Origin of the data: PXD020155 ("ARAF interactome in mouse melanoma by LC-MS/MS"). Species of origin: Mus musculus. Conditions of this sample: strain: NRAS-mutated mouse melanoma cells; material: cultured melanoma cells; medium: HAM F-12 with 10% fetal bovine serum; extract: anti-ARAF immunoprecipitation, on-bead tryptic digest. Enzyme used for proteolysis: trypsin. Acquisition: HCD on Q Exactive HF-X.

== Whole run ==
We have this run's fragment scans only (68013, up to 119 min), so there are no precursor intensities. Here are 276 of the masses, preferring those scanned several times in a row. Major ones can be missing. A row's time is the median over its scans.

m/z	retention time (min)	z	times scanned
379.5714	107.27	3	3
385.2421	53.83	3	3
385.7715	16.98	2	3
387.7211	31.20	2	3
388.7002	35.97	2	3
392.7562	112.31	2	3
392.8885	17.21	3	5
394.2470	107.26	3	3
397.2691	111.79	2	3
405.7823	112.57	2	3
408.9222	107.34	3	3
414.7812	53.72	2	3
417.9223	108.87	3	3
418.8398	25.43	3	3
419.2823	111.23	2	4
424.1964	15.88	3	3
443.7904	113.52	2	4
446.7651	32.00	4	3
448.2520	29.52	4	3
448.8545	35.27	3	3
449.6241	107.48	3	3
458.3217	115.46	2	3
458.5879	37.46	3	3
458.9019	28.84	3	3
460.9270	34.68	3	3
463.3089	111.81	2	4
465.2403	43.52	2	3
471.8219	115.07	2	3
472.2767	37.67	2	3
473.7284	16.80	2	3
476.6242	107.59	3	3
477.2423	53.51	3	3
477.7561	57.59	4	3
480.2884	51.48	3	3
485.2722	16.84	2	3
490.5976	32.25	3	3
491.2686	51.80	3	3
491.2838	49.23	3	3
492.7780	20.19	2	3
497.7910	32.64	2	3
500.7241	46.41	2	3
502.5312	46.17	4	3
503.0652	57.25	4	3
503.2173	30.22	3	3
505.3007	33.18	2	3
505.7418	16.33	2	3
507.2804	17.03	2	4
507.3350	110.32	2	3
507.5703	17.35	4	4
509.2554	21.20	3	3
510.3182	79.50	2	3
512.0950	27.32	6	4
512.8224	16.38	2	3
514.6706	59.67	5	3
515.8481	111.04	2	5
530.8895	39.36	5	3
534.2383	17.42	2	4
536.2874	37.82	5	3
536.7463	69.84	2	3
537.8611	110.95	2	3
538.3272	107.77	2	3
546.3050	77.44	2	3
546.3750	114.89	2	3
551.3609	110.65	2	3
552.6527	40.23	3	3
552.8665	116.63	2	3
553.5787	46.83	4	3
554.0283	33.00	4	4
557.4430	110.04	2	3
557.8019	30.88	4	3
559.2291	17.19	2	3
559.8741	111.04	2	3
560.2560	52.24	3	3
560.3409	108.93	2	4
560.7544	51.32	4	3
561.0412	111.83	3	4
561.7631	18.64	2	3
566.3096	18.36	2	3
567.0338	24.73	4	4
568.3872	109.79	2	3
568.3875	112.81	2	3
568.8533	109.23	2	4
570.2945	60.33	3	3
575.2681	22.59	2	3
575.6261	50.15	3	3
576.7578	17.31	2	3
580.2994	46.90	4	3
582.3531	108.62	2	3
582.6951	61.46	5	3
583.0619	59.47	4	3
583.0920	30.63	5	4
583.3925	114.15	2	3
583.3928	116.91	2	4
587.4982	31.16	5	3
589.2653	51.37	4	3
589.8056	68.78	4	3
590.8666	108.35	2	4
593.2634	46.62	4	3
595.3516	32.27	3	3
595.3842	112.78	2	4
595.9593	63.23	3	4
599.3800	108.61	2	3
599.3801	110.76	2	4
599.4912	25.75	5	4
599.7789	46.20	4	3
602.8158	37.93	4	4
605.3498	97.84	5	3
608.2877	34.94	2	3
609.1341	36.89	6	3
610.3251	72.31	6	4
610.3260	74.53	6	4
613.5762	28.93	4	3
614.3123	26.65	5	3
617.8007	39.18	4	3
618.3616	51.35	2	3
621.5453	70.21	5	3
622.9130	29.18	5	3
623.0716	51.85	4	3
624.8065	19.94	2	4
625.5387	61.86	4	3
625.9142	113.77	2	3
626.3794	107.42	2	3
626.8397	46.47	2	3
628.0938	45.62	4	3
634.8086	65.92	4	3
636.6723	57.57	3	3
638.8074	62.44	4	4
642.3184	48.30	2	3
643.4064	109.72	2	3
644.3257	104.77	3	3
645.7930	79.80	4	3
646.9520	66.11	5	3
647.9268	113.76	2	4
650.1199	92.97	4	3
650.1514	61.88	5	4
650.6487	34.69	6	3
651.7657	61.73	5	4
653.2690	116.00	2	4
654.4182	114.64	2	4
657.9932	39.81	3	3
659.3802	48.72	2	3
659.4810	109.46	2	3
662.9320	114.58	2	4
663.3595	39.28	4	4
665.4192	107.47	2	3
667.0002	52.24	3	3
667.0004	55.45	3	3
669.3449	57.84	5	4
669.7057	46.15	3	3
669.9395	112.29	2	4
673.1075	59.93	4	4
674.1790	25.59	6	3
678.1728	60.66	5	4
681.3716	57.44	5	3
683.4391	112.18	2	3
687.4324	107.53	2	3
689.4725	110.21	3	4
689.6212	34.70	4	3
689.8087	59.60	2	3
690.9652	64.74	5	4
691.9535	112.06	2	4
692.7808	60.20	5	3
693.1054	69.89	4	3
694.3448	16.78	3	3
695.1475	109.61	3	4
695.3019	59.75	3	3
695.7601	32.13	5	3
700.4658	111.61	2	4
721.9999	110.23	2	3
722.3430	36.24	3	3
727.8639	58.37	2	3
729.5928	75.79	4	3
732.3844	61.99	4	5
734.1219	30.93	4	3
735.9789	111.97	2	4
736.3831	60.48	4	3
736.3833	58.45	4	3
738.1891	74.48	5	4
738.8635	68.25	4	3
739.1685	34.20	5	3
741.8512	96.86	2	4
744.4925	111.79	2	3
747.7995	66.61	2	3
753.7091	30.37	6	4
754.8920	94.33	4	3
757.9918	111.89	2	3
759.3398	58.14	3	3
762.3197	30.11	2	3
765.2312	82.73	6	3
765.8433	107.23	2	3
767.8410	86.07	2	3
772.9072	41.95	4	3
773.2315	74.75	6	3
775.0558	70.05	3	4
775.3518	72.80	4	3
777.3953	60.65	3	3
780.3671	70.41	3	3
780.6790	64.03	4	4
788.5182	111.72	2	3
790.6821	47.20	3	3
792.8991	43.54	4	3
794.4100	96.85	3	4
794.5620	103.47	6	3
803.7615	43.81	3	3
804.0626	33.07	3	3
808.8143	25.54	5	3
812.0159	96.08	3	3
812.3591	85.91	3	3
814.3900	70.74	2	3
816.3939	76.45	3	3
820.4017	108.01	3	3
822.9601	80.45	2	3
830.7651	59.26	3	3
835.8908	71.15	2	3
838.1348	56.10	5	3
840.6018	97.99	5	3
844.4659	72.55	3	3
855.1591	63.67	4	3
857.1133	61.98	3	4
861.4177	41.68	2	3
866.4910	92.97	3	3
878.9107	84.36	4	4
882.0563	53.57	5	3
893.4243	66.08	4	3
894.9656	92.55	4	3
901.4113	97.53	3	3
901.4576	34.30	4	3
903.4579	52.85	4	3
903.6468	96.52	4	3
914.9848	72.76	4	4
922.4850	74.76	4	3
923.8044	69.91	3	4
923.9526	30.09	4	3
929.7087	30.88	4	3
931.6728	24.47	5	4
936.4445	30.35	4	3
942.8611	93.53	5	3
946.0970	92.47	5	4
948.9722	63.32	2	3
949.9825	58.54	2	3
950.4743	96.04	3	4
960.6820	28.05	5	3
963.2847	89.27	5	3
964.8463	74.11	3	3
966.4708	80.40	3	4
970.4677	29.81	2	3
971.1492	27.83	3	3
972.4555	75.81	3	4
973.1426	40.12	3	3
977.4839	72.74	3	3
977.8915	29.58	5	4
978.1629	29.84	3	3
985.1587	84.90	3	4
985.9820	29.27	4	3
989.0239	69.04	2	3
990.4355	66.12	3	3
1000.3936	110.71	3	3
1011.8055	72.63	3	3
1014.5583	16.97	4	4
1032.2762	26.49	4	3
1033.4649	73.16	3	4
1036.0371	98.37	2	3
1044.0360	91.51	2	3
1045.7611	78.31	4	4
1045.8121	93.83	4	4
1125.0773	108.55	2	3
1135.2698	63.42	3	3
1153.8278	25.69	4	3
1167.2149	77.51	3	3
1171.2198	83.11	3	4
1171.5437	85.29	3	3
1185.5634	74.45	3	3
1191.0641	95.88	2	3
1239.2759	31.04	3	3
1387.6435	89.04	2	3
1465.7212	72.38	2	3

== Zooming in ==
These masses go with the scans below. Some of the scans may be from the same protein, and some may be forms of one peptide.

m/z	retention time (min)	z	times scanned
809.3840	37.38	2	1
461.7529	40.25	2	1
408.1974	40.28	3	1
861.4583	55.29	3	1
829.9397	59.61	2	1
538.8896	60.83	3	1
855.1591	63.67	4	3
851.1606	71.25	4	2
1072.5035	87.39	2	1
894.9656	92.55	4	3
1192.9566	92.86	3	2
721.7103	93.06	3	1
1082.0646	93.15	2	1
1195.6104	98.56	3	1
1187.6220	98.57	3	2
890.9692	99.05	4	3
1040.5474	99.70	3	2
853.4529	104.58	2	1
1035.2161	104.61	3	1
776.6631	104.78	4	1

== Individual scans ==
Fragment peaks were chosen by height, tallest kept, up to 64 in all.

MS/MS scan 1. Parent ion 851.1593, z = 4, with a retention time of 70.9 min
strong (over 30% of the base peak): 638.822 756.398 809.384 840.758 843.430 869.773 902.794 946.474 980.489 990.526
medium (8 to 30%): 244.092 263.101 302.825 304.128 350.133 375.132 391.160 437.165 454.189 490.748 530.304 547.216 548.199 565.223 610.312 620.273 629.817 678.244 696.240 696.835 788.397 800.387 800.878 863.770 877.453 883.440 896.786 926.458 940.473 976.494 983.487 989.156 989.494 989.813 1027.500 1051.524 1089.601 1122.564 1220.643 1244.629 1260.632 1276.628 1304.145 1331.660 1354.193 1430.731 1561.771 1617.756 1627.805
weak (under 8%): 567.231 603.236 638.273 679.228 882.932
Peak labels:
- 530.304: y4
- 756.398: y6 +PE
- 843.430: y7 +S
- 980.489: y8 +H
- 490.748: y8 2+
- 1051.524: y9 +A
- 1122.564: y10 +A
- 610.312: y11 2+ +P
- 1276.628: y12 +G
- 638.822: y12 2+
- 1617.756: y15 +PED
- 809.384: y15 2+
- 1260.632: y23 2+
- 840.758: y23 3+
- 1304.145: y24 2+ +S
- 869.773: y24 3+
- 902.794: y25 3+ +V
- 946.474: y26 3+ +M
- 989.156: y27 3+ +Q
- 1027.500: y28 3+ +D
- 437.165: b4
- 565.223: b5 +Q
- 629.817: y12-H2O 2+
- 304.128: b3-H2O
- 547.216: b5-H2O
- 548.199: b5-NH3
- 244.092: int DQ
- 263.101: int FD
- 350.133: int SFD
- 375.132: int DQM
- 391.160: int FDQ
- 989.494: y27 3+ M+1
First choice: SSFDQMVSGTSFQRLIPEDGPAAHSPEQVQR, probability 99%

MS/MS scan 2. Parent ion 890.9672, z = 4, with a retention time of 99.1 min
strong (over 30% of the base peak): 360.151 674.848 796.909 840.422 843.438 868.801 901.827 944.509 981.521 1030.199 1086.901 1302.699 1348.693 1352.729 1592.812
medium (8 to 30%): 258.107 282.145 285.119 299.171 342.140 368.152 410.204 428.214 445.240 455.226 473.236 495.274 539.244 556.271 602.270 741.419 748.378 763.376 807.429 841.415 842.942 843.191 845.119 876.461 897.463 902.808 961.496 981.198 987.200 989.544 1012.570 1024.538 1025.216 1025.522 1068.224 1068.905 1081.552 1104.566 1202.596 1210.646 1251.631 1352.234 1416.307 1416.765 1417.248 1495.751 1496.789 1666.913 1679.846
Peak labels:
- 763.376: y6
- 876.461: y7 +I
- 989.544: y8 +L
- 495.274: y8 2+
- 1104.566: y9 +D
- 1251.631: y10 +F
- 1348.693: y11 +P
- 674.848: y11 2+
- 1495.751: y12 +F
- 748.378: y12 2+
- 1592.812: y13 +P
- 796.909: y13 2+
- 1679.846: y14 +S
- 840.422: y14 2+
- 1025.522: y17 2+ +EQI
- 1210.646: y20 2+ +TRL
- 807.429: y20 3+
- 845.119: y21 3+ +I
- 1302.699: y22 2+ +A
- 868.801: y22 3+
- 1352.234: y23 2+ +V
- 901.827: y23 3+
- 944.509: y24 3+ +Q
- 987.200: y25 3+ +Q
- 1030.199: y26 3+ +E
- 1086.901: y28 3+ +GL
- 360.151: b4
- 473.236: b5 +L
- 602.270: b6 +E
- 285.119: b3-H2O
- 342.140: b4-H2O
- 455.226: b5-H2O
- 1024.538: b19-H2O 2+
- 445.240: a5
- 258.107: int EQ
- 299.171: int QGL
- 428.214: int QGLE
- 1352.729: y23 2+ M+1
First choice: SSQGLEQQVAITRLEQISPFPFDLIMREAEK, probability 99%

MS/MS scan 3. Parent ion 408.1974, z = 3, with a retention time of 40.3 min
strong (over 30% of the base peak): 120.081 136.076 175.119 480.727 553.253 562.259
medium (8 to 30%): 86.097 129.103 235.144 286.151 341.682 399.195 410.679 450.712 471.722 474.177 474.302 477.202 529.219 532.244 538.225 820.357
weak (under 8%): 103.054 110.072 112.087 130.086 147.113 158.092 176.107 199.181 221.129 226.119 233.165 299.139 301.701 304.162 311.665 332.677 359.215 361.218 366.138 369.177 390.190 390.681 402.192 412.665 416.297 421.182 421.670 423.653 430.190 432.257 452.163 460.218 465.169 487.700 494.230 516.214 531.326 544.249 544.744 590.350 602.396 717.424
Peak labels:
- 175.119: y1 +R
- 304.162: y2 +E
- 432.257: y3 +K
- 531.326: y4 +V
- 399.195: y6 2+ +D(ca)L
- 480.727: y7 2+ +Y
- 562.259: y8 2+ +Y
- 460.218: b7 2+
- 158.092: y1-NH3
- 286.151: y2-H2O
- 390.190: y6-H2O 2+
- 390.681: y6-NH3 2+
- 471.722: y7-H2O 2+
- 553.253: y8-H2O 2+
- 235.144: a2
- 402.192: precursor-H2O 3+
- 494.230: int D(ca)LVK
- 86.097: immonium L/I
- 112.087: immonium R-NH3
- 136.076: immonium Y
First choice: VYYDLVKER, carrying a calcium ion in place of two protons (+37.947 Da) at an undetermined site, probability 90%

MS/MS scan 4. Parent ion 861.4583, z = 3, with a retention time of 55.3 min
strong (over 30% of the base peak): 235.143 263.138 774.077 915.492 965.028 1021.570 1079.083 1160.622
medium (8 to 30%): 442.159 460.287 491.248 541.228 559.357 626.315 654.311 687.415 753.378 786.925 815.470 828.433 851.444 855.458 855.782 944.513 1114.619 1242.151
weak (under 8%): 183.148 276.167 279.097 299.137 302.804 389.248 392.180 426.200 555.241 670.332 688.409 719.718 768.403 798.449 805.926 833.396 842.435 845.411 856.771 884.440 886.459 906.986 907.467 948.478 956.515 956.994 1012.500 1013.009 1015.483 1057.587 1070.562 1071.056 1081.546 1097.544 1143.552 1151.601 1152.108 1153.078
Compared with scan 3, the neutral mass is about 1359.78 Da heavier. Shifted by that mass, divided by the ion's charge: that scan's y6 2+ to 1079.083 (y19 2+ here), y7 2+ to 1160.622 (y20 2+ here), y8 2+ to 1242.151 (y21 2+ here).
Peak labels:
- 276.167: y2 +TR
- 389.248: y3 +I
- 460.287: y4 +A
- 559.357: y5 +V
- 687.415: y6 +Q
- 815.470: y7 +Q
- 944.513: y8 +E
- 1057.587: y9 +L
- 1114.619: y10 +G
- 786.925: y14 2+
- 851.444: y15 2+ +E
- 915.492: y16 2+ +K
- 965.028: y17 2+ +V
- 1021.570: y18 2+ +L
- 1079.083: y19 2+ +D
- 719.718: y19 3+
- 1160.622: y20 2+ +Y
- 774.077: y20 3+
- 1242.151: y21 2+ +Y
- 828.433: y21 3+
- 263.138: b2 +VY
- 426.200: b3 +Y
- 541.228: b4 +D
- 654.311: b5 +L
- 753.378: b6 +V
- 884.440: b15 2+
- 948.478: b16 2+ +Q
- 1012.500: b17 2+ +Q
- 798.449: y7-NH3
- 842.435: y15-H2O 2+
- 906.986: y16-NH3 2+
- 956.515: y17-NH3 2+
- 1070.562: y19-NH3 2+
- 1151.601: y20-H2O 2+
- 1152.108: y20-NH3 2+
- 235.143: a2
- 626.315: a5
- 855.458: precursor-H2O 3+
- 855.782: precursor-NH3 3+
- 279.097: int YD
- 392.180: int YDL
- 442.159: int YYD
- 491.248: int YDLV
- 555.241: int YYDL
- 1013.009: b17 2+ M+1
- 1071.056: y19-NH3 2+ M+1
First choice: VYYDLVKERSSQGLEQQVAITR, probability 99%

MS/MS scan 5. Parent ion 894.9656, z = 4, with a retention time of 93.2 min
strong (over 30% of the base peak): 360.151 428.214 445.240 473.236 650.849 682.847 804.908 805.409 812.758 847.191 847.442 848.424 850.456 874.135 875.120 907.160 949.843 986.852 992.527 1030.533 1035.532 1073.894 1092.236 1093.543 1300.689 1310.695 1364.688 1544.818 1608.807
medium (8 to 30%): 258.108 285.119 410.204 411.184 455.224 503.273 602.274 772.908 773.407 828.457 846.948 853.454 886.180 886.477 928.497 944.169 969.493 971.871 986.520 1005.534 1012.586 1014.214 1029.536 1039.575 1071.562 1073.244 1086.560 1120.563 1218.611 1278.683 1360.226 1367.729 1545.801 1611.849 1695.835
Against scan 2, this peptide measures about 15.99 Da heavier. The peaks in common include scan 2's b4, b5 and b6. Moved by the same mass, divided by the ion's charge: scan 2's y8 to 1005.534, y8 2+ to 503.273, y9 to 1120.563, y11 to 1364.688, y11 2+ to 682.847.
Peak labels:
- 1005.534: y8
- 503.273: y8 2+
- 1120.563: y9 +D
- 1364.688: y11 +PF
- 682.847: y11 2+
- 1608.807: y13 +PF
- 804.908: y13 2+
- 1695.835: y14 +S
- 848.424: y14 2+
- 812.758: y20 3+
- 850.456: y21 3+ +I
- 1310.695: y22 2+ +A
- 874.135: y22 3+
- 1360.226: y23 2+ +V
- 907.160: y23 3+
- 949.843: y24 3+ +Q
- 992.527: y25 3+ +Q
- 1035.532: y26 3+ +E
- 1073.244: y27 3+ +L
- 1092.236: y28 3+ +G
- 360.151: b4
- 473.236: b5 +L
- 602.274: b6 +E
- 828.457: y7-CH4SO
- 1300.689: y11-CH4SO
- 650.849: y11-CH4SO 2+
- 1544.818: y13-CH4SO
- 772.908: y13-CH4SO 2+
- 285.119: b3-H2O
- 455.224: b5-H2O
- 445.240: a5
- 258.108: int EQ
- 428.214: int QGLE
- 773.407: y13-CH4SO 2+ M+1
- 805.409: y13 2+ M+1
First choice: SSQGLEQQVAITRLEQISPFPFDLIM(ox)REAEK, probability 90%

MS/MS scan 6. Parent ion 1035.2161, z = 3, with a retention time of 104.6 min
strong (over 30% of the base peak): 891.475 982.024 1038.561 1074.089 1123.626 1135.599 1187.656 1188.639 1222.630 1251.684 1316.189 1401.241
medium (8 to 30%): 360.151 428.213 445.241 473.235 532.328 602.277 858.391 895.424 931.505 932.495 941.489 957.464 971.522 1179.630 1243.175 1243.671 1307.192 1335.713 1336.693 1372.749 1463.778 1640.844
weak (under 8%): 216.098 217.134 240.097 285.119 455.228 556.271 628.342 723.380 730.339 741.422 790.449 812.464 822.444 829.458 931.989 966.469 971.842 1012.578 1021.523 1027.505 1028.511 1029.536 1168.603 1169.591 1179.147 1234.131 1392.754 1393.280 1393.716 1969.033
Relative to scan 2, this peptide measures about 457.21 Da lighter. Shared peaks include that scan's b4, b5 and b6. Shifted by that mass: that scan's y8 to 532.328 (y4 here), y11 to 891.475 (y7 here), y12 to 1038.561 (y8 here), y13 to 1135.599 (y9 here), y14 to 1222.630 (y10 here).
Peak labels:
- 532.328: y4
- 891.475: y7 +PFD
- 1038.561: y8 +F
- 1135.599: y9 +P
- 1222.630: y10 +S
- 1335.713: y11 +I
- 1463.778: y12 +Q
- 931.505: y15 2+ +RLE
- 982.024: y16 2+ +T
- 1074.089: y18 2+ +AI
- 1123.626: y19 2+ +V
- 1187.656: y20 2+ +Q
- 1251.684: y21 2+ +Q
- 1316.189: y22 2+ +E
- 1372.749: y23 2+ +L
- 1401.241: y24 2+ +G
- 360.151: b4
- 473.235: b5 +L
- 602.277: b6 +E
- 730.339: b7 +Q
- 858.391: b8 +Q
- 957.464: b9 +V
- 1028.511: b10 +A
- 1640.844: b15
- 941.489: b17 2+ +QI
- 1969.033: b18 +S
- 1021.523: y8-NH3
- 723.380: y12-H2O 2+
- 1179.147: y20-NH3 2+
- 1243.175: y21-NH3 2+
- 1307.192: y22-H2O 2+
- 1392.754: y24-NH3 2+
- 285.119: b3-H2O
- 455.228: b5-H2O
- 932.495: b17-H2O 2+
- 445.241: a5
- 1029.536: precursor-NH3 3+
- 216.098: int SQ
- 428.213: int QGLE
- 1243.671: y21-NH3 2+ M+1
First choice: SSQGLEQQVAITRLEQISPFPFDLIMR, probability 99%

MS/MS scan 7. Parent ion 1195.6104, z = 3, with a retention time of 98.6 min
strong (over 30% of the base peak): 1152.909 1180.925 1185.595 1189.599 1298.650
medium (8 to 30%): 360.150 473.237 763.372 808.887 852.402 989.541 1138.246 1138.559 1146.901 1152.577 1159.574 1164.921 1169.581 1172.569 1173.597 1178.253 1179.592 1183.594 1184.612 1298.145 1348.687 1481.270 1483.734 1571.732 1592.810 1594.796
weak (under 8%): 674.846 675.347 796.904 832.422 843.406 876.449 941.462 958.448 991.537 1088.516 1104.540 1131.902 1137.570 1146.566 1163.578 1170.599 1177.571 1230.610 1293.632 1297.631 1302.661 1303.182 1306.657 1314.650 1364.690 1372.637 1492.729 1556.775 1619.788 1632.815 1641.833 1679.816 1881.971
Peak labels:
- 763.372: y6
- 876.449: y7 +I
- 989.541: y8 +L
- 1348.687: y11 +PFD
- 674.846: y11 2+
- 1592.810: y13 +PF
- 796.904: y13 2+
- 1679.816: y14 +S
- 1314.650: y22 2+
- 1556.775: y26 2+
- 1641.833: y28 2+ +GL
- 1137.570: y29 3+ +Q
- 360.150: b4
- 473.237: b5 +L
- 1298.650: b23 2+
- 1619.788: b28 2+
- 1163.578: y19-NH3 2+
- 1483.734: y25-NH3 2+
- 1632.815: y28-H2O 2+
- 1189.599: precursor-H2O 3+
- 675.347: y11 2+ M+1
First choice: SSQGLEQQVAITRLEQISPFPFDLIMREAEK, carrying an aluminium ion in place of three protons (+23.958 Da) at an undetermined site, probability 40%

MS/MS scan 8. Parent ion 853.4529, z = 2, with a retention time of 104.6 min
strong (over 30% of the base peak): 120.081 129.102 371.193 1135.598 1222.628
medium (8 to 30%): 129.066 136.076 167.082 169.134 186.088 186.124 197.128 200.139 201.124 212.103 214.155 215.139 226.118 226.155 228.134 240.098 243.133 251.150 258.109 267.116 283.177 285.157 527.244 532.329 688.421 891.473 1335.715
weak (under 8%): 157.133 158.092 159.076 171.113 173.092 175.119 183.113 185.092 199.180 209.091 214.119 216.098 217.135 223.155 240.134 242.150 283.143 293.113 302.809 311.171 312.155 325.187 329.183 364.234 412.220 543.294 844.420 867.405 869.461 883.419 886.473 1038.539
Compared with scan 6, the neutral mass is about 1397.74 Da lighter. The peaks in common include that scan's y4, y7, y8, y9, y10 and y11.
Peak labels:
- 175.119: y1 +R
- 532.329: y4 +LIM
- 891.473: y7 +PFD
- 1038.539: y8 +F
- 1135.598: y9 +P
- 1222.628: y10 +S
- 1335.715: y11 +I
- 243.133: b2 +LE
- 371.193: b3 +Q
- 158.092: y1-NH3
- 215.139: a2
- 311.171: int QIS-H2O
- 329.183: int QIS
- 120.081: immonium F
First choice: LEQISPFPFDLIMR, probability 99%

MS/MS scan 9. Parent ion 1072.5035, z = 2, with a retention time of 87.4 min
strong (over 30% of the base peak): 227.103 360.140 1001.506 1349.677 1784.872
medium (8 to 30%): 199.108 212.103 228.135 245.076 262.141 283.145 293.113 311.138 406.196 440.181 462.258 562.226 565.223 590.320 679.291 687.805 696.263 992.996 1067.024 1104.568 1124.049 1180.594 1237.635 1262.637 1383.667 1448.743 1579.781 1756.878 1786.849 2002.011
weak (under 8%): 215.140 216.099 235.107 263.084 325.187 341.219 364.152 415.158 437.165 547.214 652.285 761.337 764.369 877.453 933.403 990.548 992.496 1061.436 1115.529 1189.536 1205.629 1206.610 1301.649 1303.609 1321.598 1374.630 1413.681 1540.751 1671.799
Against scan 1, this peptide measures about 1257.62 Da lighter. The peaks in common include scan 1's b4 and b5. Moved by the same mass: that scan's y15 to 360.140 (y3 here).
Peak labels:
- 263.084: y2 +ED
- 360.140: y3 +P
- 1104.568: y9
- 1205.629: y10 +T
- 1262.637: y11 +G
- 1349.677: y12 +S
- 1448.743: y13 +V
- 1579.781: y14 +M
- 437.165: b4
- 565.223: b5 +Q
- 696.263: b6 +M
- 1671.799: b15
- 1784.872: b16 +I
- 245.076: y2-H2O
- 547.214: b5-H2O
- 1756.878: a16
First choice: SSFDQMVSGTSFQRLIPED, probability 99%

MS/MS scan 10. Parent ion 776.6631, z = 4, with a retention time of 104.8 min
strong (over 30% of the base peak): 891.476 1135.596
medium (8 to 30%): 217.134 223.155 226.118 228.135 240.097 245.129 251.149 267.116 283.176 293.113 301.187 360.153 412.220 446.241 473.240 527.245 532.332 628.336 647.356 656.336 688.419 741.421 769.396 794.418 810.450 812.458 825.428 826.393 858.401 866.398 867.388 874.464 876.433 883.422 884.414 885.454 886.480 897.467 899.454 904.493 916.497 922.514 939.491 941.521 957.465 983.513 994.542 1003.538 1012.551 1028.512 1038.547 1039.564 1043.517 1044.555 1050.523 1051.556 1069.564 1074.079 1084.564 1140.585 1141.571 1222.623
The same neutral mass as scan 6, at another charge and at about the same time. Shared peaks include that scan's b9, b10, y4, y7, y8, y9, y10 and y18 2+.
Peak labels:
- 532.332: y4
- 647.356: y5 +D
- 794.418: y6 +F
- 891.476: y7 +P
- 446.241: y7 2+
- 1038.547: y8 +F
- 1135.596: y9 +P
- 1222.623: y10 +S
- 1074.079: y18 2+
- 360.153: b4
- 473.240: b5 +L
- 858.401: b8 +EQQ
- 957.465: b9 +V
- 1028.512: b10 +A
- 1141.571: b11 +I
- 941.521: b17 2+
- 874.464: y7-NH3
- 922.514: y15-H2O 2+
- 876.433: b16-NH3 2+
- 217.134: int PF-CO
- 228.135: int QV
- 245.129: int PF
First choice: SSQGLEQQVAITRLEQISPFPFDLIMR, probability 99%

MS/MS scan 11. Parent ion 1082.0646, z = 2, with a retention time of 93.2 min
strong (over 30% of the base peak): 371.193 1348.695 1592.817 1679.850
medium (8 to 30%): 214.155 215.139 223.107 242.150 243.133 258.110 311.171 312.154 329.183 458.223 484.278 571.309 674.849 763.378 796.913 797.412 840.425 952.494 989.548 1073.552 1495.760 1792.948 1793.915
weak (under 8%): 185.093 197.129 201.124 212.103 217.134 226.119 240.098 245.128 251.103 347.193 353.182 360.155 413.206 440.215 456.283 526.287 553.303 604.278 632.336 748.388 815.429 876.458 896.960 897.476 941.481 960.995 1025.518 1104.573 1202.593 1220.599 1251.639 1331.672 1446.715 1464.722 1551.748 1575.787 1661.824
Against scan 8, the neutral mass is about 457.22 Da heavier. Recurring here: scan 8's b2 and b3. Shifted by that mass: scan 8's y1 to 632.336 (y5 here), y4 to 989.548 (y8 here), y7 to 1348.695 (y11 here), y8 to 1495.760 (y12 here), y9 to 1592.817 (y13 here).
Peak labels:
- 347.193: y3 +AEK
- 632.336: y5 +RE
- 763.378: y6 +M
- 876.458: y7 +I
- 989.548: y8 +L
- 1104.573: y9 +D
- 1251.639: y10 +F
- 1348.695: y11 +P
- 674.849: y11 2+
- 1495.760: y12 +F
- 748.388: y12 2+
- 1592.817: y13 +P
- 796.913: y13 2+
- 1679.850: y14 +S
- 840.425: y14 2+
- 1792.948: y15 +I
- 896.960: y15 2+
- 960.995: y16 2+ +Q
- 1025.518: y17 2+ +E
- 243.133: b2 +LE
- 371.193: b3 +Q
- 484.278: b4 +I
- 571.309: b5 +S
- 815.429: b7 +PF
- 329.183: y3-H2O
- 458.223: y4-H2O
- 1331.672: y11-NH3
- 1575.787: y13-NH3
- 1661.824: y14-H2O
- 952.494: y16-NH3 2+
- 353.182: b3-H2O
- 553.303: b5-H2O
- 797.412: b7-H2O
- 215.139: a2
- 456.283: a4
- 1073.552: precursor-NH3 2+
- 185.093: int SP
- 201.124: int IS
- 214.155: int QI-CO
- 217.134: int PF-CO
- 240.098: int EQ-H2O
- 242.150: int QI
- 245.128: int PF
- 258.110: int EQ
- 360.155: int PFD
- 604.278: int PFPFD
First choice: LEQISPFPFDLIMREAEK, probability 99%

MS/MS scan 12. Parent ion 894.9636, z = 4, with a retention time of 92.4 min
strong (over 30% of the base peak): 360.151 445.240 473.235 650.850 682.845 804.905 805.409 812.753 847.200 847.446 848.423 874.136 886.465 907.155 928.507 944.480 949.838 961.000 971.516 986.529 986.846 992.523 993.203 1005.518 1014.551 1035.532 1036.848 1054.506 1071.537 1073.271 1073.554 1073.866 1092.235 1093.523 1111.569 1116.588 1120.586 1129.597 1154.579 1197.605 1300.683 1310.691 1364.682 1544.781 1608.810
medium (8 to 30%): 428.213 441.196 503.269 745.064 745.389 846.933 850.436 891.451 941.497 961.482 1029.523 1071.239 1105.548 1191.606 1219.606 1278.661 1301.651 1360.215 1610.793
The same precursor as scan 5. The peaks in common include scan 5's y22 2+, y22 3+, y23 2+, y23 3+, y24 3+, y25 3+, y26 3+ and y28 3+.
Peak labels:
- 503.269: y8 2+
- 1364.682: y11 +PFD
- 682.845: y11 2+
- 1608.810: y13 +PF
- 804.905: y13 2+
- 848.423: y14 2+ +S
- 812.753: y20 3+
- 850.436: y21 3+ +I
- 1310.691: y22 2+ +A
- 874.136: y22 3+
- 1360.215: y23 2+ +V
- 907.155: y23 3+
- 949.838: y24 3+ +Q
- 992.523: y25 3+ +Q
- 1035.532: y26 3+ +E
- 1092.235: y28 3+ +GL
- 360.151: b4
- 473.235: b5 +L
- 941.497: b17 2+
- 1300.683: y11-CH4SO
- 650.850: y11-CH4SO 2+
- 445.240: a5
- 428.213: int QGLE
- 805.409: y13 2+ M+1
First choice: SSQGLEQQVAITRLEQISPFPFDLIM(ox)REAEK, probability 90%

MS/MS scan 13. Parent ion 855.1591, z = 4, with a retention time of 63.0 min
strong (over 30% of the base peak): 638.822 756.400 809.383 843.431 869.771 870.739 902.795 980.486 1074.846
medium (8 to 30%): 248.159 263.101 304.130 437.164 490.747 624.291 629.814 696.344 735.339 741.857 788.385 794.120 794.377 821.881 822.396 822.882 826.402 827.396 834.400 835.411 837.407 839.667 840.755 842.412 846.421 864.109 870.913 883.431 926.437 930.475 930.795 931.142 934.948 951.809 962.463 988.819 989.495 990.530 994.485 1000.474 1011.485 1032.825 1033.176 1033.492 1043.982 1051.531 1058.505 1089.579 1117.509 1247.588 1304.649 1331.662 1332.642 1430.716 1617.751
Against scan 1, the neutral mass is about 16.00 Da heavier. Recurring here: scan 1's y8 2+, y9, y12 2+, y15, y15 2+, y23 3+, y24 3+ and y25 3+. Moved by the same mass, divided by the ion's charge: that scan's y26 3+ to 951.809, y27 3+ to 994.485, y28 3+ to 1032.825.
Peak labels:
- 756.400: y6
- 843.431: y7 +S
- 980.486: y8 +H
- 490.747: y8 2+
- 1051.531: y9 +A
- 638.822: y12 2+ +GPA
- 696.344: y13 2+ +D
- 1617.751: y15 +PE
- 809.383: y15 2+
- 840.755: y23 3+
- 869.771: y24 3+ +S
- 902.795: y25 3+ +V
- 951.809: y26 3+ +M(ox)
- 994.485: y27 3+ +Q
- 1032.825: y28 3+ +D
- 437.164: b4
- 826.402: y7-NH3
- 962.463: y8-H2O
- 629.814: y12-H2O 2+
- 304.130: b3-H2O
- 263.101: int FD
First choice: SSFDQM(ox)VSGTSFQRLIPEDGPAAHSPEQVQR, probability 90%

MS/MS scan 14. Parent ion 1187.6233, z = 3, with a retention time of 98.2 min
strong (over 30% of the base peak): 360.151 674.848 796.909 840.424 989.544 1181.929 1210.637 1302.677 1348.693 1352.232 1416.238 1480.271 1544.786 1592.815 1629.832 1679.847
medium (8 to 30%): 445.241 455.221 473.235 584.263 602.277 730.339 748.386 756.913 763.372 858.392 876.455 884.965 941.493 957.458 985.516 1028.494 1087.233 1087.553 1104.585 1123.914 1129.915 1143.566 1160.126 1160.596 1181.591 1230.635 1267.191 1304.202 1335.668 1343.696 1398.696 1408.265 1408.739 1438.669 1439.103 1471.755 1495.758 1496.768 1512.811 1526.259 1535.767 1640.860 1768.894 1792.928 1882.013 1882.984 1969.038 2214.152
The same neutral mass as scan 2, in a different charge state. Shared peaks include that scan's y12 2+, y13, y13 2+, y14, y14 2+, y20 2+, y22 2+ and y23 2+.
Peak labels:
- 763.372: y6
- 876.455: y7 +I
- 989.544: y8 +L
- 1104.585: y9 +D
- 1348.693: y11 +PF
- 674.848: y11 2+
- 1495.758: y12 +F
- 748.386: y12 2+
- 1592.815: y13 +P
- 796.909: y13 2+
- 1679.847: y14 +S
- 840.424: y14 2+
- 1792.928: y15 +I
- 1160.126: y19 2+
- 1210.637: y20 2+ +T
- 1267.191: y21 2+ +I
- 1302.677: y22 2+ +A
- 1352.232: y23 2+ +V
- 1416.238: y24 2+ +Q
- 1480.271: y25 2+ +Q
- 1544.786: y26 2+ +E
- 1629.832: y28 2+ +GL
- 360.151: b4
- 473.235: b5 +L
- 602.277: b6 +E
- 730.339: b7 +Q
- 858.392: b8 +Q
- 957.458: b9 +V
- 1028.494: b10 +A
- 1640.860: b15
- 1768.894: b16 +Q
- 884.965: b16 2+
- 1882.013: b17 +I
- 941.493: b17 2+
- 1969.038: b18 +S
- 1087.553: y9-NH3
- 1343.696: y23-NH3 2+
- 1471.755: y25-NH3 2+
- 455.221: b5-H2O
- 584.263: b6-H2O
- 445.241: a5
- 1181.929: precursor-NH3 3+
- 1496.768: y12 M+1
First choice: SSQGLEQQVAITRLEQISPFPFDLIMREAEK, probability 99%

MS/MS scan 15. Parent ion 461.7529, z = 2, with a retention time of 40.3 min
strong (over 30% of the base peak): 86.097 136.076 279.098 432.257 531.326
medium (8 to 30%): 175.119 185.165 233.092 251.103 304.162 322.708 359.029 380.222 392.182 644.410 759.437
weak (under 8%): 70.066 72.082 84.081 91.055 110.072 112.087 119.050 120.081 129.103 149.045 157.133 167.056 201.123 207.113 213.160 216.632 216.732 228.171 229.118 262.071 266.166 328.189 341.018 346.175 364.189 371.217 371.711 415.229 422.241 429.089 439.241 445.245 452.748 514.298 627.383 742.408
Compared with scan 3, this peptide measures about 300.08 Da lighter. Recurring here: scan 3's y1, y2, y3 and y4.
Peak labels:
- 175.119: y1 +R
- 304.162: y2 +E
- 432.257: y3 +K
- 531.326: y4 +V
- 266.166: y4 2+
- 644.410: y5 +L
- 322.708: y5 2+
- 759.437: y6 +D
- 380.222: y6 2+
- 279.098: b2 +YD
- 392.182: b3 +L
- 415.229: y3-NH3
- 514.298: y4-NH3
- 627.383: y5-NH3
- 742.408: y6-NH3
- 371.217: y6-H2O 2+
- 371.711: y6-NH3 2+
- 251.103: a2
- 364.189: a3
- 452.748: precursor-H2O 2+
- 185.165: int LV-CO
- 201.123: int DL-CO
- 213.160: int LV
- 228.171: int VK
- 229.118: int DL
- 328.189: int DLV
- 72.082: immonium V
- 84.081: immonium K-NH3
- 86.097: immonium L/I
- 112.087: immonium R-NH3
- 136.076: immonium Y
First choice: YDLVKER, probability 99%

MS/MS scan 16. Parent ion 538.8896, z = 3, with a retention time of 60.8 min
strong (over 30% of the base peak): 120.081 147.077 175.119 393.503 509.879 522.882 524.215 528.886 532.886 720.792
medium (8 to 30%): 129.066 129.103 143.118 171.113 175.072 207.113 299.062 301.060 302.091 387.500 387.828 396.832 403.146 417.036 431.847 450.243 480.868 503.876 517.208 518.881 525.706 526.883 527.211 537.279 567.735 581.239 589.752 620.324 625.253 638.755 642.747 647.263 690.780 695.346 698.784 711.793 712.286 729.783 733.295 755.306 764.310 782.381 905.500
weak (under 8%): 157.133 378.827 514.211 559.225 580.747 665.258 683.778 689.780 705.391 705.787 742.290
Peak labels:
- 175.119: y1 +R
- 450.243: y3 +FQ
- 537.279: y4 +S
- 695.346: y6 +GT
- 782.381: y7 +S
- 647.263: y11 2+
- 431.847: y11 3+
- 720.792: y12 2+ +F
- 480.868: y12 3+
- 764.310: y13 2+ +S
- 509.879: y13 3+
- 175.072: b2 +SS
- 620.324: y5-H2O
- 638.755: y11-NH3 2+
- 711.793: y12-H2O 2+
- 712.286: y12-NH3 2+
- 755.306: y13-H2O 2+
- 147.077: a2
- 532.886: precursor-H2O 3+
- 120.081: immonium F
First choice: SSFDQMVSGTSFQR with a calcium ion in place of two protons (+37.947 Da); the site is not settled, probability 90%

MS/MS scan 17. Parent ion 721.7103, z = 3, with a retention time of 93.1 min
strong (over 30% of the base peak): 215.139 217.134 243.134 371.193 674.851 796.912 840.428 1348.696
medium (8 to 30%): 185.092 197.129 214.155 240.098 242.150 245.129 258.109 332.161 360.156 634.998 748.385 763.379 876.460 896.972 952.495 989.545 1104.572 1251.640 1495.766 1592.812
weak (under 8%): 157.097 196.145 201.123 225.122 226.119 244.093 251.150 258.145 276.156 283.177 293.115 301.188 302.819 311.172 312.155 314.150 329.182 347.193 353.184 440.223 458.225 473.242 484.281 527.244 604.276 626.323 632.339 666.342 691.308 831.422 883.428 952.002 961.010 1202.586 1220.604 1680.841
The same neutral mass as scan 11, at another charge and at about the same time. Shared peaks include that scan's y11, y11 2+, y12, y12 2+, y13, y13 2+, y14 2+ and y15 2+.
Peak labels:
- 276.156: y2 +EK
- 347.193: y3 +A
- 632.339: y5 +RE
- 763.379: y6 +M
- 876.460: y7 +I
- 989.545: y8 +L
- 1104.572: y9 +D
- 1251.640: y10 +F
- 626.323: y10 2+
- 1348.696: y11 +P
- 674.851: y11 2+
- 1495.766: y12 +F
- 748.385: y12 2+
- 1592.812: y13 +P
- 796.912: y13 2+
- 840.428: y14 2+ +S
- 896.972: y15 2+ +I
- 243.134: b2 +LE
- 371.193: b3 +Q
- 484.281: b4 +I
- 258.145: y2-H2O
- 329.182: y3-H2O
- 458.225: y4-H2O
- 666.342: y11-NH3 2+
- 831.422: y14-H2O 2+
- 952.002: y16-H2O 2+
- 952.495: y16-NH3 2+
- 225.122: b2-H2O
- 353.184: b3-H2O
- 215.139: a2
- 157.097: int SP-CO
- 185.092: int SP
- 201.123: int IS
- 214.155: int QI-CO
- 217.134: int PF-CO
- 240.098: int EQ-H2O
- 242.150: int QI
- 245.129: int PF
- 258.109: int EQ
- 314.150: int SPF-H2O
- 332.161: int SPF
- 360.156: int PFD
- 473.242: int PFDL
- 604.276: int PFPFD
First choice: LEQISPFPFDLIMREAEK, probability 99%

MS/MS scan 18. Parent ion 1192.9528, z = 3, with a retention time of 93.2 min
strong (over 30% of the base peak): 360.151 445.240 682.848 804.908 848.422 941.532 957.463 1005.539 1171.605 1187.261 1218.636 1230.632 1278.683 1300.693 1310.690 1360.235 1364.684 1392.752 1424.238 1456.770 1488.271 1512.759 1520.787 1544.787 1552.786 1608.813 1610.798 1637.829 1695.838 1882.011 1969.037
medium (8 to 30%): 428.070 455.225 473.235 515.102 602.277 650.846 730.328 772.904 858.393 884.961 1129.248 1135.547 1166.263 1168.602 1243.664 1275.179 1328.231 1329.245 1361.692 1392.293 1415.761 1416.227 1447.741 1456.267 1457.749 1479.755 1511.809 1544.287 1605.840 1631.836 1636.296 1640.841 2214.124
The same neutral mass as scan 5, at another charge and at about the same time. The peaks in common include that scan's y11, y11 2+, y13, y13 2+, y14, y14 2+, y22 2+ and y23 2+.
Peak labels:
- 1005.539: y8
- 1364.684: y11 +PFD
- 682.848: y11 2+
- 1608.813: y13 +PF
- 804.908: y13 2+
- 1695.838: y14 +S
- 848.422: y14 2+
- 1218.636: y20 2+
- 1275.179: y21 2+ +I
- 1310.690: y22 2+ +A
- 1360.235: y23 2+ +V
- 1424.238: y24 2+ +Q
- 1488.271: y25 2+ +Q
- 1552.786: y26 2+ +E
- 360.151: b4
- 473.235: b5 +L
- 602.277: b6 +E
- 730.328: b7 +Q
- 858.393: b8 +Q
- 957.463: b9 +V
- 1511.809: b14
- 1640.841: b15 +E
- 884.961: b16 2+ +Q
- 1882.011: b17 +I
- 1969.037: b18 +S
- 1300.693: y11-CH4SO
- 650.846: y11-CH4SO 2+
- 772.904: y13-CH4SO 2+
- 1631.836: y14-CH4SO
- 1328.231: y23-CH4SO 2+
- 1415.761: y24-NH3 2+
- 1479.755: y25-NH3 2+
- 1544.287: y26-NH3 2+
- 455.225: b5-H2O
- 445.240: a5
- 1187.261: precursor-NH3 3+
- 1544.787: y26-NH3 2+ M+1
First choice: SSQGLEQQVAITRLEQISPFPFDLIM(ox)REAEK, probability 99%

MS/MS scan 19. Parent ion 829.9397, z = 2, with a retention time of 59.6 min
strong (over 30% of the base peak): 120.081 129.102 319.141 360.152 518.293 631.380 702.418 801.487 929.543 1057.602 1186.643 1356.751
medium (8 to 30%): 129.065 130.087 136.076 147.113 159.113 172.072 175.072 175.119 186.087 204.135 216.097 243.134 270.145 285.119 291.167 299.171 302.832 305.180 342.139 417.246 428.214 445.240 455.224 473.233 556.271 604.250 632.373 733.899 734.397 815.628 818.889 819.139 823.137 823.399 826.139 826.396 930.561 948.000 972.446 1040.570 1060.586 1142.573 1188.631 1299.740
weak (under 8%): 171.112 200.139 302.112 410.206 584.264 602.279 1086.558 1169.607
Compared with scan 6, the neutral mass is about 1444.76 Da lighter. The peaks in common include that scan's b4, b5 and b6.
Peak labels:
- 417.246: y3 +RLE
- 518.293: y4 +T
- 631.380: y5 +I
- 702.418: y6 +A
- 801.487: y7 +V
- 929.543: y8 +Q
- 1057.602: y9 +Q
- 1186.643: y10 +E
- 1299.740: y11 +L
- 1356.751: y12 +G
- 175.072: b2 +SS
- 360.152: b4 +QG
- 473.233: b5 +L
- 602.279: b6 +E
- 243.134: y2-H2O
- 1040.570: y9-NH3
- 733.899: y13-H2O 2+
- 734.397: y13-NH3 2+
- 285.119: b3-H2O
- 342.139: b4-H2O
- 455.224: b5-H2O
- 584.264: b6-H2O
- 445.240: a5
- 171.112: int GL
- 186.087: int QG
- 216.097: int SQ
- 299.171: int QGL
- 428.214: int QGLE
First choice: SSQGLEQQVAITRLE, probability 99%

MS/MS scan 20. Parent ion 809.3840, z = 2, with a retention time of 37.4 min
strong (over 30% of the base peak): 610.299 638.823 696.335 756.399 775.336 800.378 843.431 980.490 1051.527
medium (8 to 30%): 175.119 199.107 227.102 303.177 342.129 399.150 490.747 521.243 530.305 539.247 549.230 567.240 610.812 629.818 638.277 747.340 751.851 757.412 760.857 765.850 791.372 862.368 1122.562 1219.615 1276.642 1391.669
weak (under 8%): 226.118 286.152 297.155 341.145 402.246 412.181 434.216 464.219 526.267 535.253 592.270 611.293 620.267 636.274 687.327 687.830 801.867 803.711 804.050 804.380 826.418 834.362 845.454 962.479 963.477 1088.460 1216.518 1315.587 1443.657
Compared with scan 1, this peptide measures about 1783.85 Da lighter. The peaks in common include that scan's y6, y7, y8, y8 2+, y9, y10, y12 and y12 2+.
Peak labels:
- 175.119: y1 +R
- 303.177: y2 +Q
- 402.246: y3 +V
- 530.305: y4 +Q
- 756.399: y6 +PE
- 843.431: y7 +S
- 980.490: y8 +H
- 490.747: y8 2+
- 1051.527: y9 +A
- 526.267: y9 2+
- 1122.562: y10 +A
- 1219.615: y11 +P
- 1276.642: y12 +G
- 638.823: y12 2+
- 1391.669: y13 +D
- 696.335: y13 2+
- 760.857: y14 2+ +E
- 227.102: b2 +PE
- 342.129: b3 +D
- 399.150: b4 +G
- 567.240: b6 +PA
- 638.277: b7 +A
- 775.336: b8 +H
- 862.368: b9 +S
- 1088.460: b11 +PE
- 1216.518: b12 +Q
- 1315.587: b13 +V
- 1443.657: b14 +Q
- 286.152: y2-NH3
- 962.479: y8-H2O
- 629.818: y12-H2O 2+
- 687.327: y13-H2O 2+
- 751.851: y14-H2O 2+
- 549.230: b6-H2O
- 620.267: b7-H2O
- 199.107: a2
- 539.247: a6
- 747.340: a8
- 800.378: precursor-H2O 2+
- 226.118: int GPA
- 297.155: int GPAA
- 341.145: int DGPA
- 687.830: y13-H2O 2+ M+1
- 963.477: y8-H2O M+1
First choice: PEDGPAAHSPEQVQR, probability 99%

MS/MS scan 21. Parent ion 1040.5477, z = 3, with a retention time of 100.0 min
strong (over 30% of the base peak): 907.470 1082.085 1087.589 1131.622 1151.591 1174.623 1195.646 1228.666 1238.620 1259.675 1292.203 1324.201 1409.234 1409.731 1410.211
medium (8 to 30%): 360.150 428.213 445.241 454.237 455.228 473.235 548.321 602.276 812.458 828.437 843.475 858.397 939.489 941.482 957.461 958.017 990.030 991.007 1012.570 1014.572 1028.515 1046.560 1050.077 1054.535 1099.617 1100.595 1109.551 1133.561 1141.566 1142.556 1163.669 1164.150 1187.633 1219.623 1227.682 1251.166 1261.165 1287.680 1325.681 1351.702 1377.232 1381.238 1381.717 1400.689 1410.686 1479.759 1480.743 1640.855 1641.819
Compared with scan 6, this peptide measures about 15.99 Da heavier. Shared peaks include that scan's b4, b5, b6, b8, b9 and b15. Shifted by that mass: scan 6's y4 to 548.321, y7 to 907.470, y8 to 1054.535, y9 to 1151.591, y10 to 1238.620.
Peak labels:
- 548.321: y4
- 907.470: y7 +PFD
- 454.237: y7 2+
- 1054.535: y8 +F
- 1151.591: y9 +P
- 1238.620: y10 +S
- 1351.702: y11 +I
- 1479.759: y12 +Q
- 939.489: y15 2+ +RLE
- 990.030: y16 2+ +T
- 1046.560: y17 2+ +I
- 1082.085: y18 2+ +A
- 1131.622: y19 2+ +V
- 1195.646: y20 2+ +Q
- 1259.675: y21 2+ +Q
- 1324.201: y22 2+ +E
- 1409.234: y24 2+ +GL
- 360.150: b4
- 473.235: b5 +L
- 602.276: b6 +E
- 858.397: b8 +QQ
- 957.461: b9 +V
- 1640.855: b15
- 843.475: y7-CH4SO
- 1087.589: y9-CH4SO
- 1174.623: y10-CH4SO
- 958.017: y16-CH4SO 2+
- 1014.572: y17-CH4SO 2+
- 1050.077: y18-CH4SO 2+
- 1099.617: y19-CH4SO 2+
- 1227.682: y21-CH4SO 2+
- 1251.166: y21-NH3 2+
- 1292.203: y22-CH4SO 2+
- 455.228: b5-H2O
- 1381.717: b13-NH3
- 445.241: a5
- 428.213: int QGLE
- 1409.731: y24 2+ M+1
First choice: SSQGLEQQVAITRLEQISPFPFDLIM(ox)R, probability 99%

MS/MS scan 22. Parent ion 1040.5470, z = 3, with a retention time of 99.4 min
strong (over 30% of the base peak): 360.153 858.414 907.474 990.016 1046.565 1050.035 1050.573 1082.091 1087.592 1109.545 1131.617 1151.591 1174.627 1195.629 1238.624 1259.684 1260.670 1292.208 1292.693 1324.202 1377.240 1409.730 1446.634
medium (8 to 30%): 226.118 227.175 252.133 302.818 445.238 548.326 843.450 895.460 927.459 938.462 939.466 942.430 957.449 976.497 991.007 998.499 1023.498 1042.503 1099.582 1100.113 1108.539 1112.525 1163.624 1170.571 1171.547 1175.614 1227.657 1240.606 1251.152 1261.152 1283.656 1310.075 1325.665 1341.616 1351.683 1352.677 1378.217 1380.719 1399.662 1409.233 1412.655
Same precursor as scan 21. The peaks in common include that scan's y16 2+, y17 2+, y18 2+, y19 2+, y20 2+, y21 2+, y22 2+ and y24 2+.
Peak labels:
- 548.326: y4
- 907.474: y7 +PFD
- 1151.591: y9 +PF
- 1238.624: y10 +S
- 1351.683: y11 +I
- 990.016: y16 2+
- 1046.565: y17 2+ +I
- 1082.091: y18 2+ +A
- 1131.617: y19 2+ +V
- 1195.629: y20 2+ +Q
- 1259.684: y21 2+ +Q
- 1324.202: y22 2+ +E
- 1380.719: y23 2+ +L
- 1409.233: y24 2+ +G
- 360.153: b4
- 957.449: b9
- 445.238: y7-H2O 2+
- 1087.592: y9-CH4SO
- 1174.627: y10-CH4SO
- 1251.152: y21-NH3 2+
- 939.466: b9-H2O
- 976.497: b18-NH3 2+
- 1352.677: y11 M+1
- 1409.730: y24 2+ M+1
First choice: SSQGLEQQVAITRLEQISPFPFDLIM(ox)R, probability 99%

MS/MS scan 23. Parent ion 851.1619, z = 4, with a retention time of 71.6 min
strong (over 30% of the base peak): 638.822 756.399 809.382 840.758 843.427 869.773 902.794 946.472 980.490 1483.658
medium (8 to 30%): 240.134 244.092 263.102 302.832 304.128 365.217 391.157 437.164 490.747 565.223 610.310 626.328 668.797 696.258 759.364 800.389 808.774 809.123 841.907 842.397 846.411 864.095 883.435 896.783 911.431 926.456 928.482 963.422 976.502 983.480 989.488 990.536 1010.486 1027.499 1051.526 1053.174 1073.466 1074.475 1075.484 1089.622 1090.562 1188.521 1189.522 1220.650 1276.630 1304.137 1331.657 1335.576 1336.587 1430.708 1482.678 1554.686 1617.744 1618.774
Same precursor as scan 1. Recurring here: scan 1's y15, y15 2+, y23 3+, y24 2+, y24 3+, y25 3+, y26 3+ and y28 3+.
Peak labels:
- 756.399: y6
- 843.427: y7 +S
- 980.490: y8 +H
- 490.747: y8 2+
- 1051.526: y9 +A
- 610.310: y11 2+ +PA
- 1276.630: y12 +G
- 638.822: y12 2+
- 1617.744: y15 +PED
- 809.382: y15 2+
- 840.758: y23 3+
- 1304.137: y24 2+ +S
- 869.773: y24 3+
- 902.794: y25 3+ +V
- 946.472: y26 3+ +M
- 1027.499: y28 3+ +DQ
- 437.164: b4
- 565.223: b5 +Q
- 696.258: b6 +M
- 800.389: y15-H2O 2+
- 304.128: b3-H2O
- 240.134: int PAA
- 244.092: int DQ
- 263.102: int FD
- 391.157: int FDQ
First choice: SSFDQMVSGTSFQRLIPEDGPAAHSPEQVQR, probability 90%

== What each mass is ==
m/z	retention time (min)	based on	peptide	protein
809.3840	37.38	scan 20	PEDGPAAHSPEQVQR	Ogdhl
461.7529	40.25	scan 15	YDLVKER	Ogdhl
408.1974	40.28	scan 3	VYYDLVKER, carrying a calcium ion in place of two protons (+37.947 Da) at an undetermined site	Ogdhl
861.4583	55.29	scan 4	VYYDLVKERSSQGLEQQVAITR	Ogdhl
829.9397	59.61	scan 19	SSQGLEQQVAITRLE	Ogdhl
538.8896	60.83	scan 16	SSFDQMVSGTSFQR + a calcium ion in place of two protons (+37.947 Da) (site open)	Ogdhl
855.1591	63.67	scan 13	SSFDQM(ox)VSGTSFQRLIPEDGPAAHSPEQVQR	Ogdhl
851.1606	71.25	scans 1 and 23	SSFDQMVSGTSFQRLIPEDGPAAHSPEQVQR	Ogdhl
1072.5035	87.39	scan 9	SSFDQMVSGTSFQRLIPED	Ogdhl
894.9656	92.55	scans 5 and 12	SSQGLEQQVAITRLEQISPFPFDLIM(ox)REAEK	Ogdhl
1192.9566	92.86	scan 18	SSQGLEQQVAITRLEQISPFPFDLIM(ox)REAEK	Ogdhl
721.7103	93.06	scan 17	LEQISPFPFDLIMREAEK	Ogdhl
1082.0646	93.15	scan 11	LEQISPFPFDLIMREAEK	Ogdhl
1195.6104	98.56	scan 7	SSQGLEQQVAITRLEQISPFPFDLIMREAEK + an aluminium ion in place of three protons (+23.958 Da) (site open) (only a guess)	Ogdhl, if the peptide is right
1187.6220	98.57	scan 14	SSQGLEQQVAITRLEQISPFPFDLIMREAEK	Ogdhl
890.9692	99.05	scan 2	SSQGLEQQVAITRLEQISPFPFDLIMREAEK	Ogdhl
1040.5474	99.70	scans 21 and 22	SSQGLEQQVAITRLEQISPFPFDLIM(ox)R	Ogdhl
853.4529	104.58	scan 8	LEQISPFPFDLIMR	Ogdhl
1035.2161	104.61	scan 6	SSQGLEQQVAITRLEQISPFPFDLIMR	Ogdhl
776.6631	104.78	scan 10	SSQGLEQQVAITRLEQISPFPFDLIMR	Ogdhl

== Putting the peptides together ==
- Scans 1, 2, 3, 4, 5, 6, 8, 9, 10, 11, 12, 13, 14, 15, 16, 17, 18, 19, 20, 21, 22 and 23: 12 peptides of 2-oxoglutarate dehydrogenase-like, mitochondrial (Ogdhl, B2RXT3). These scans cover residues 856-886 and 894-933 of its 1010 residues. Scan 7 may belong here too.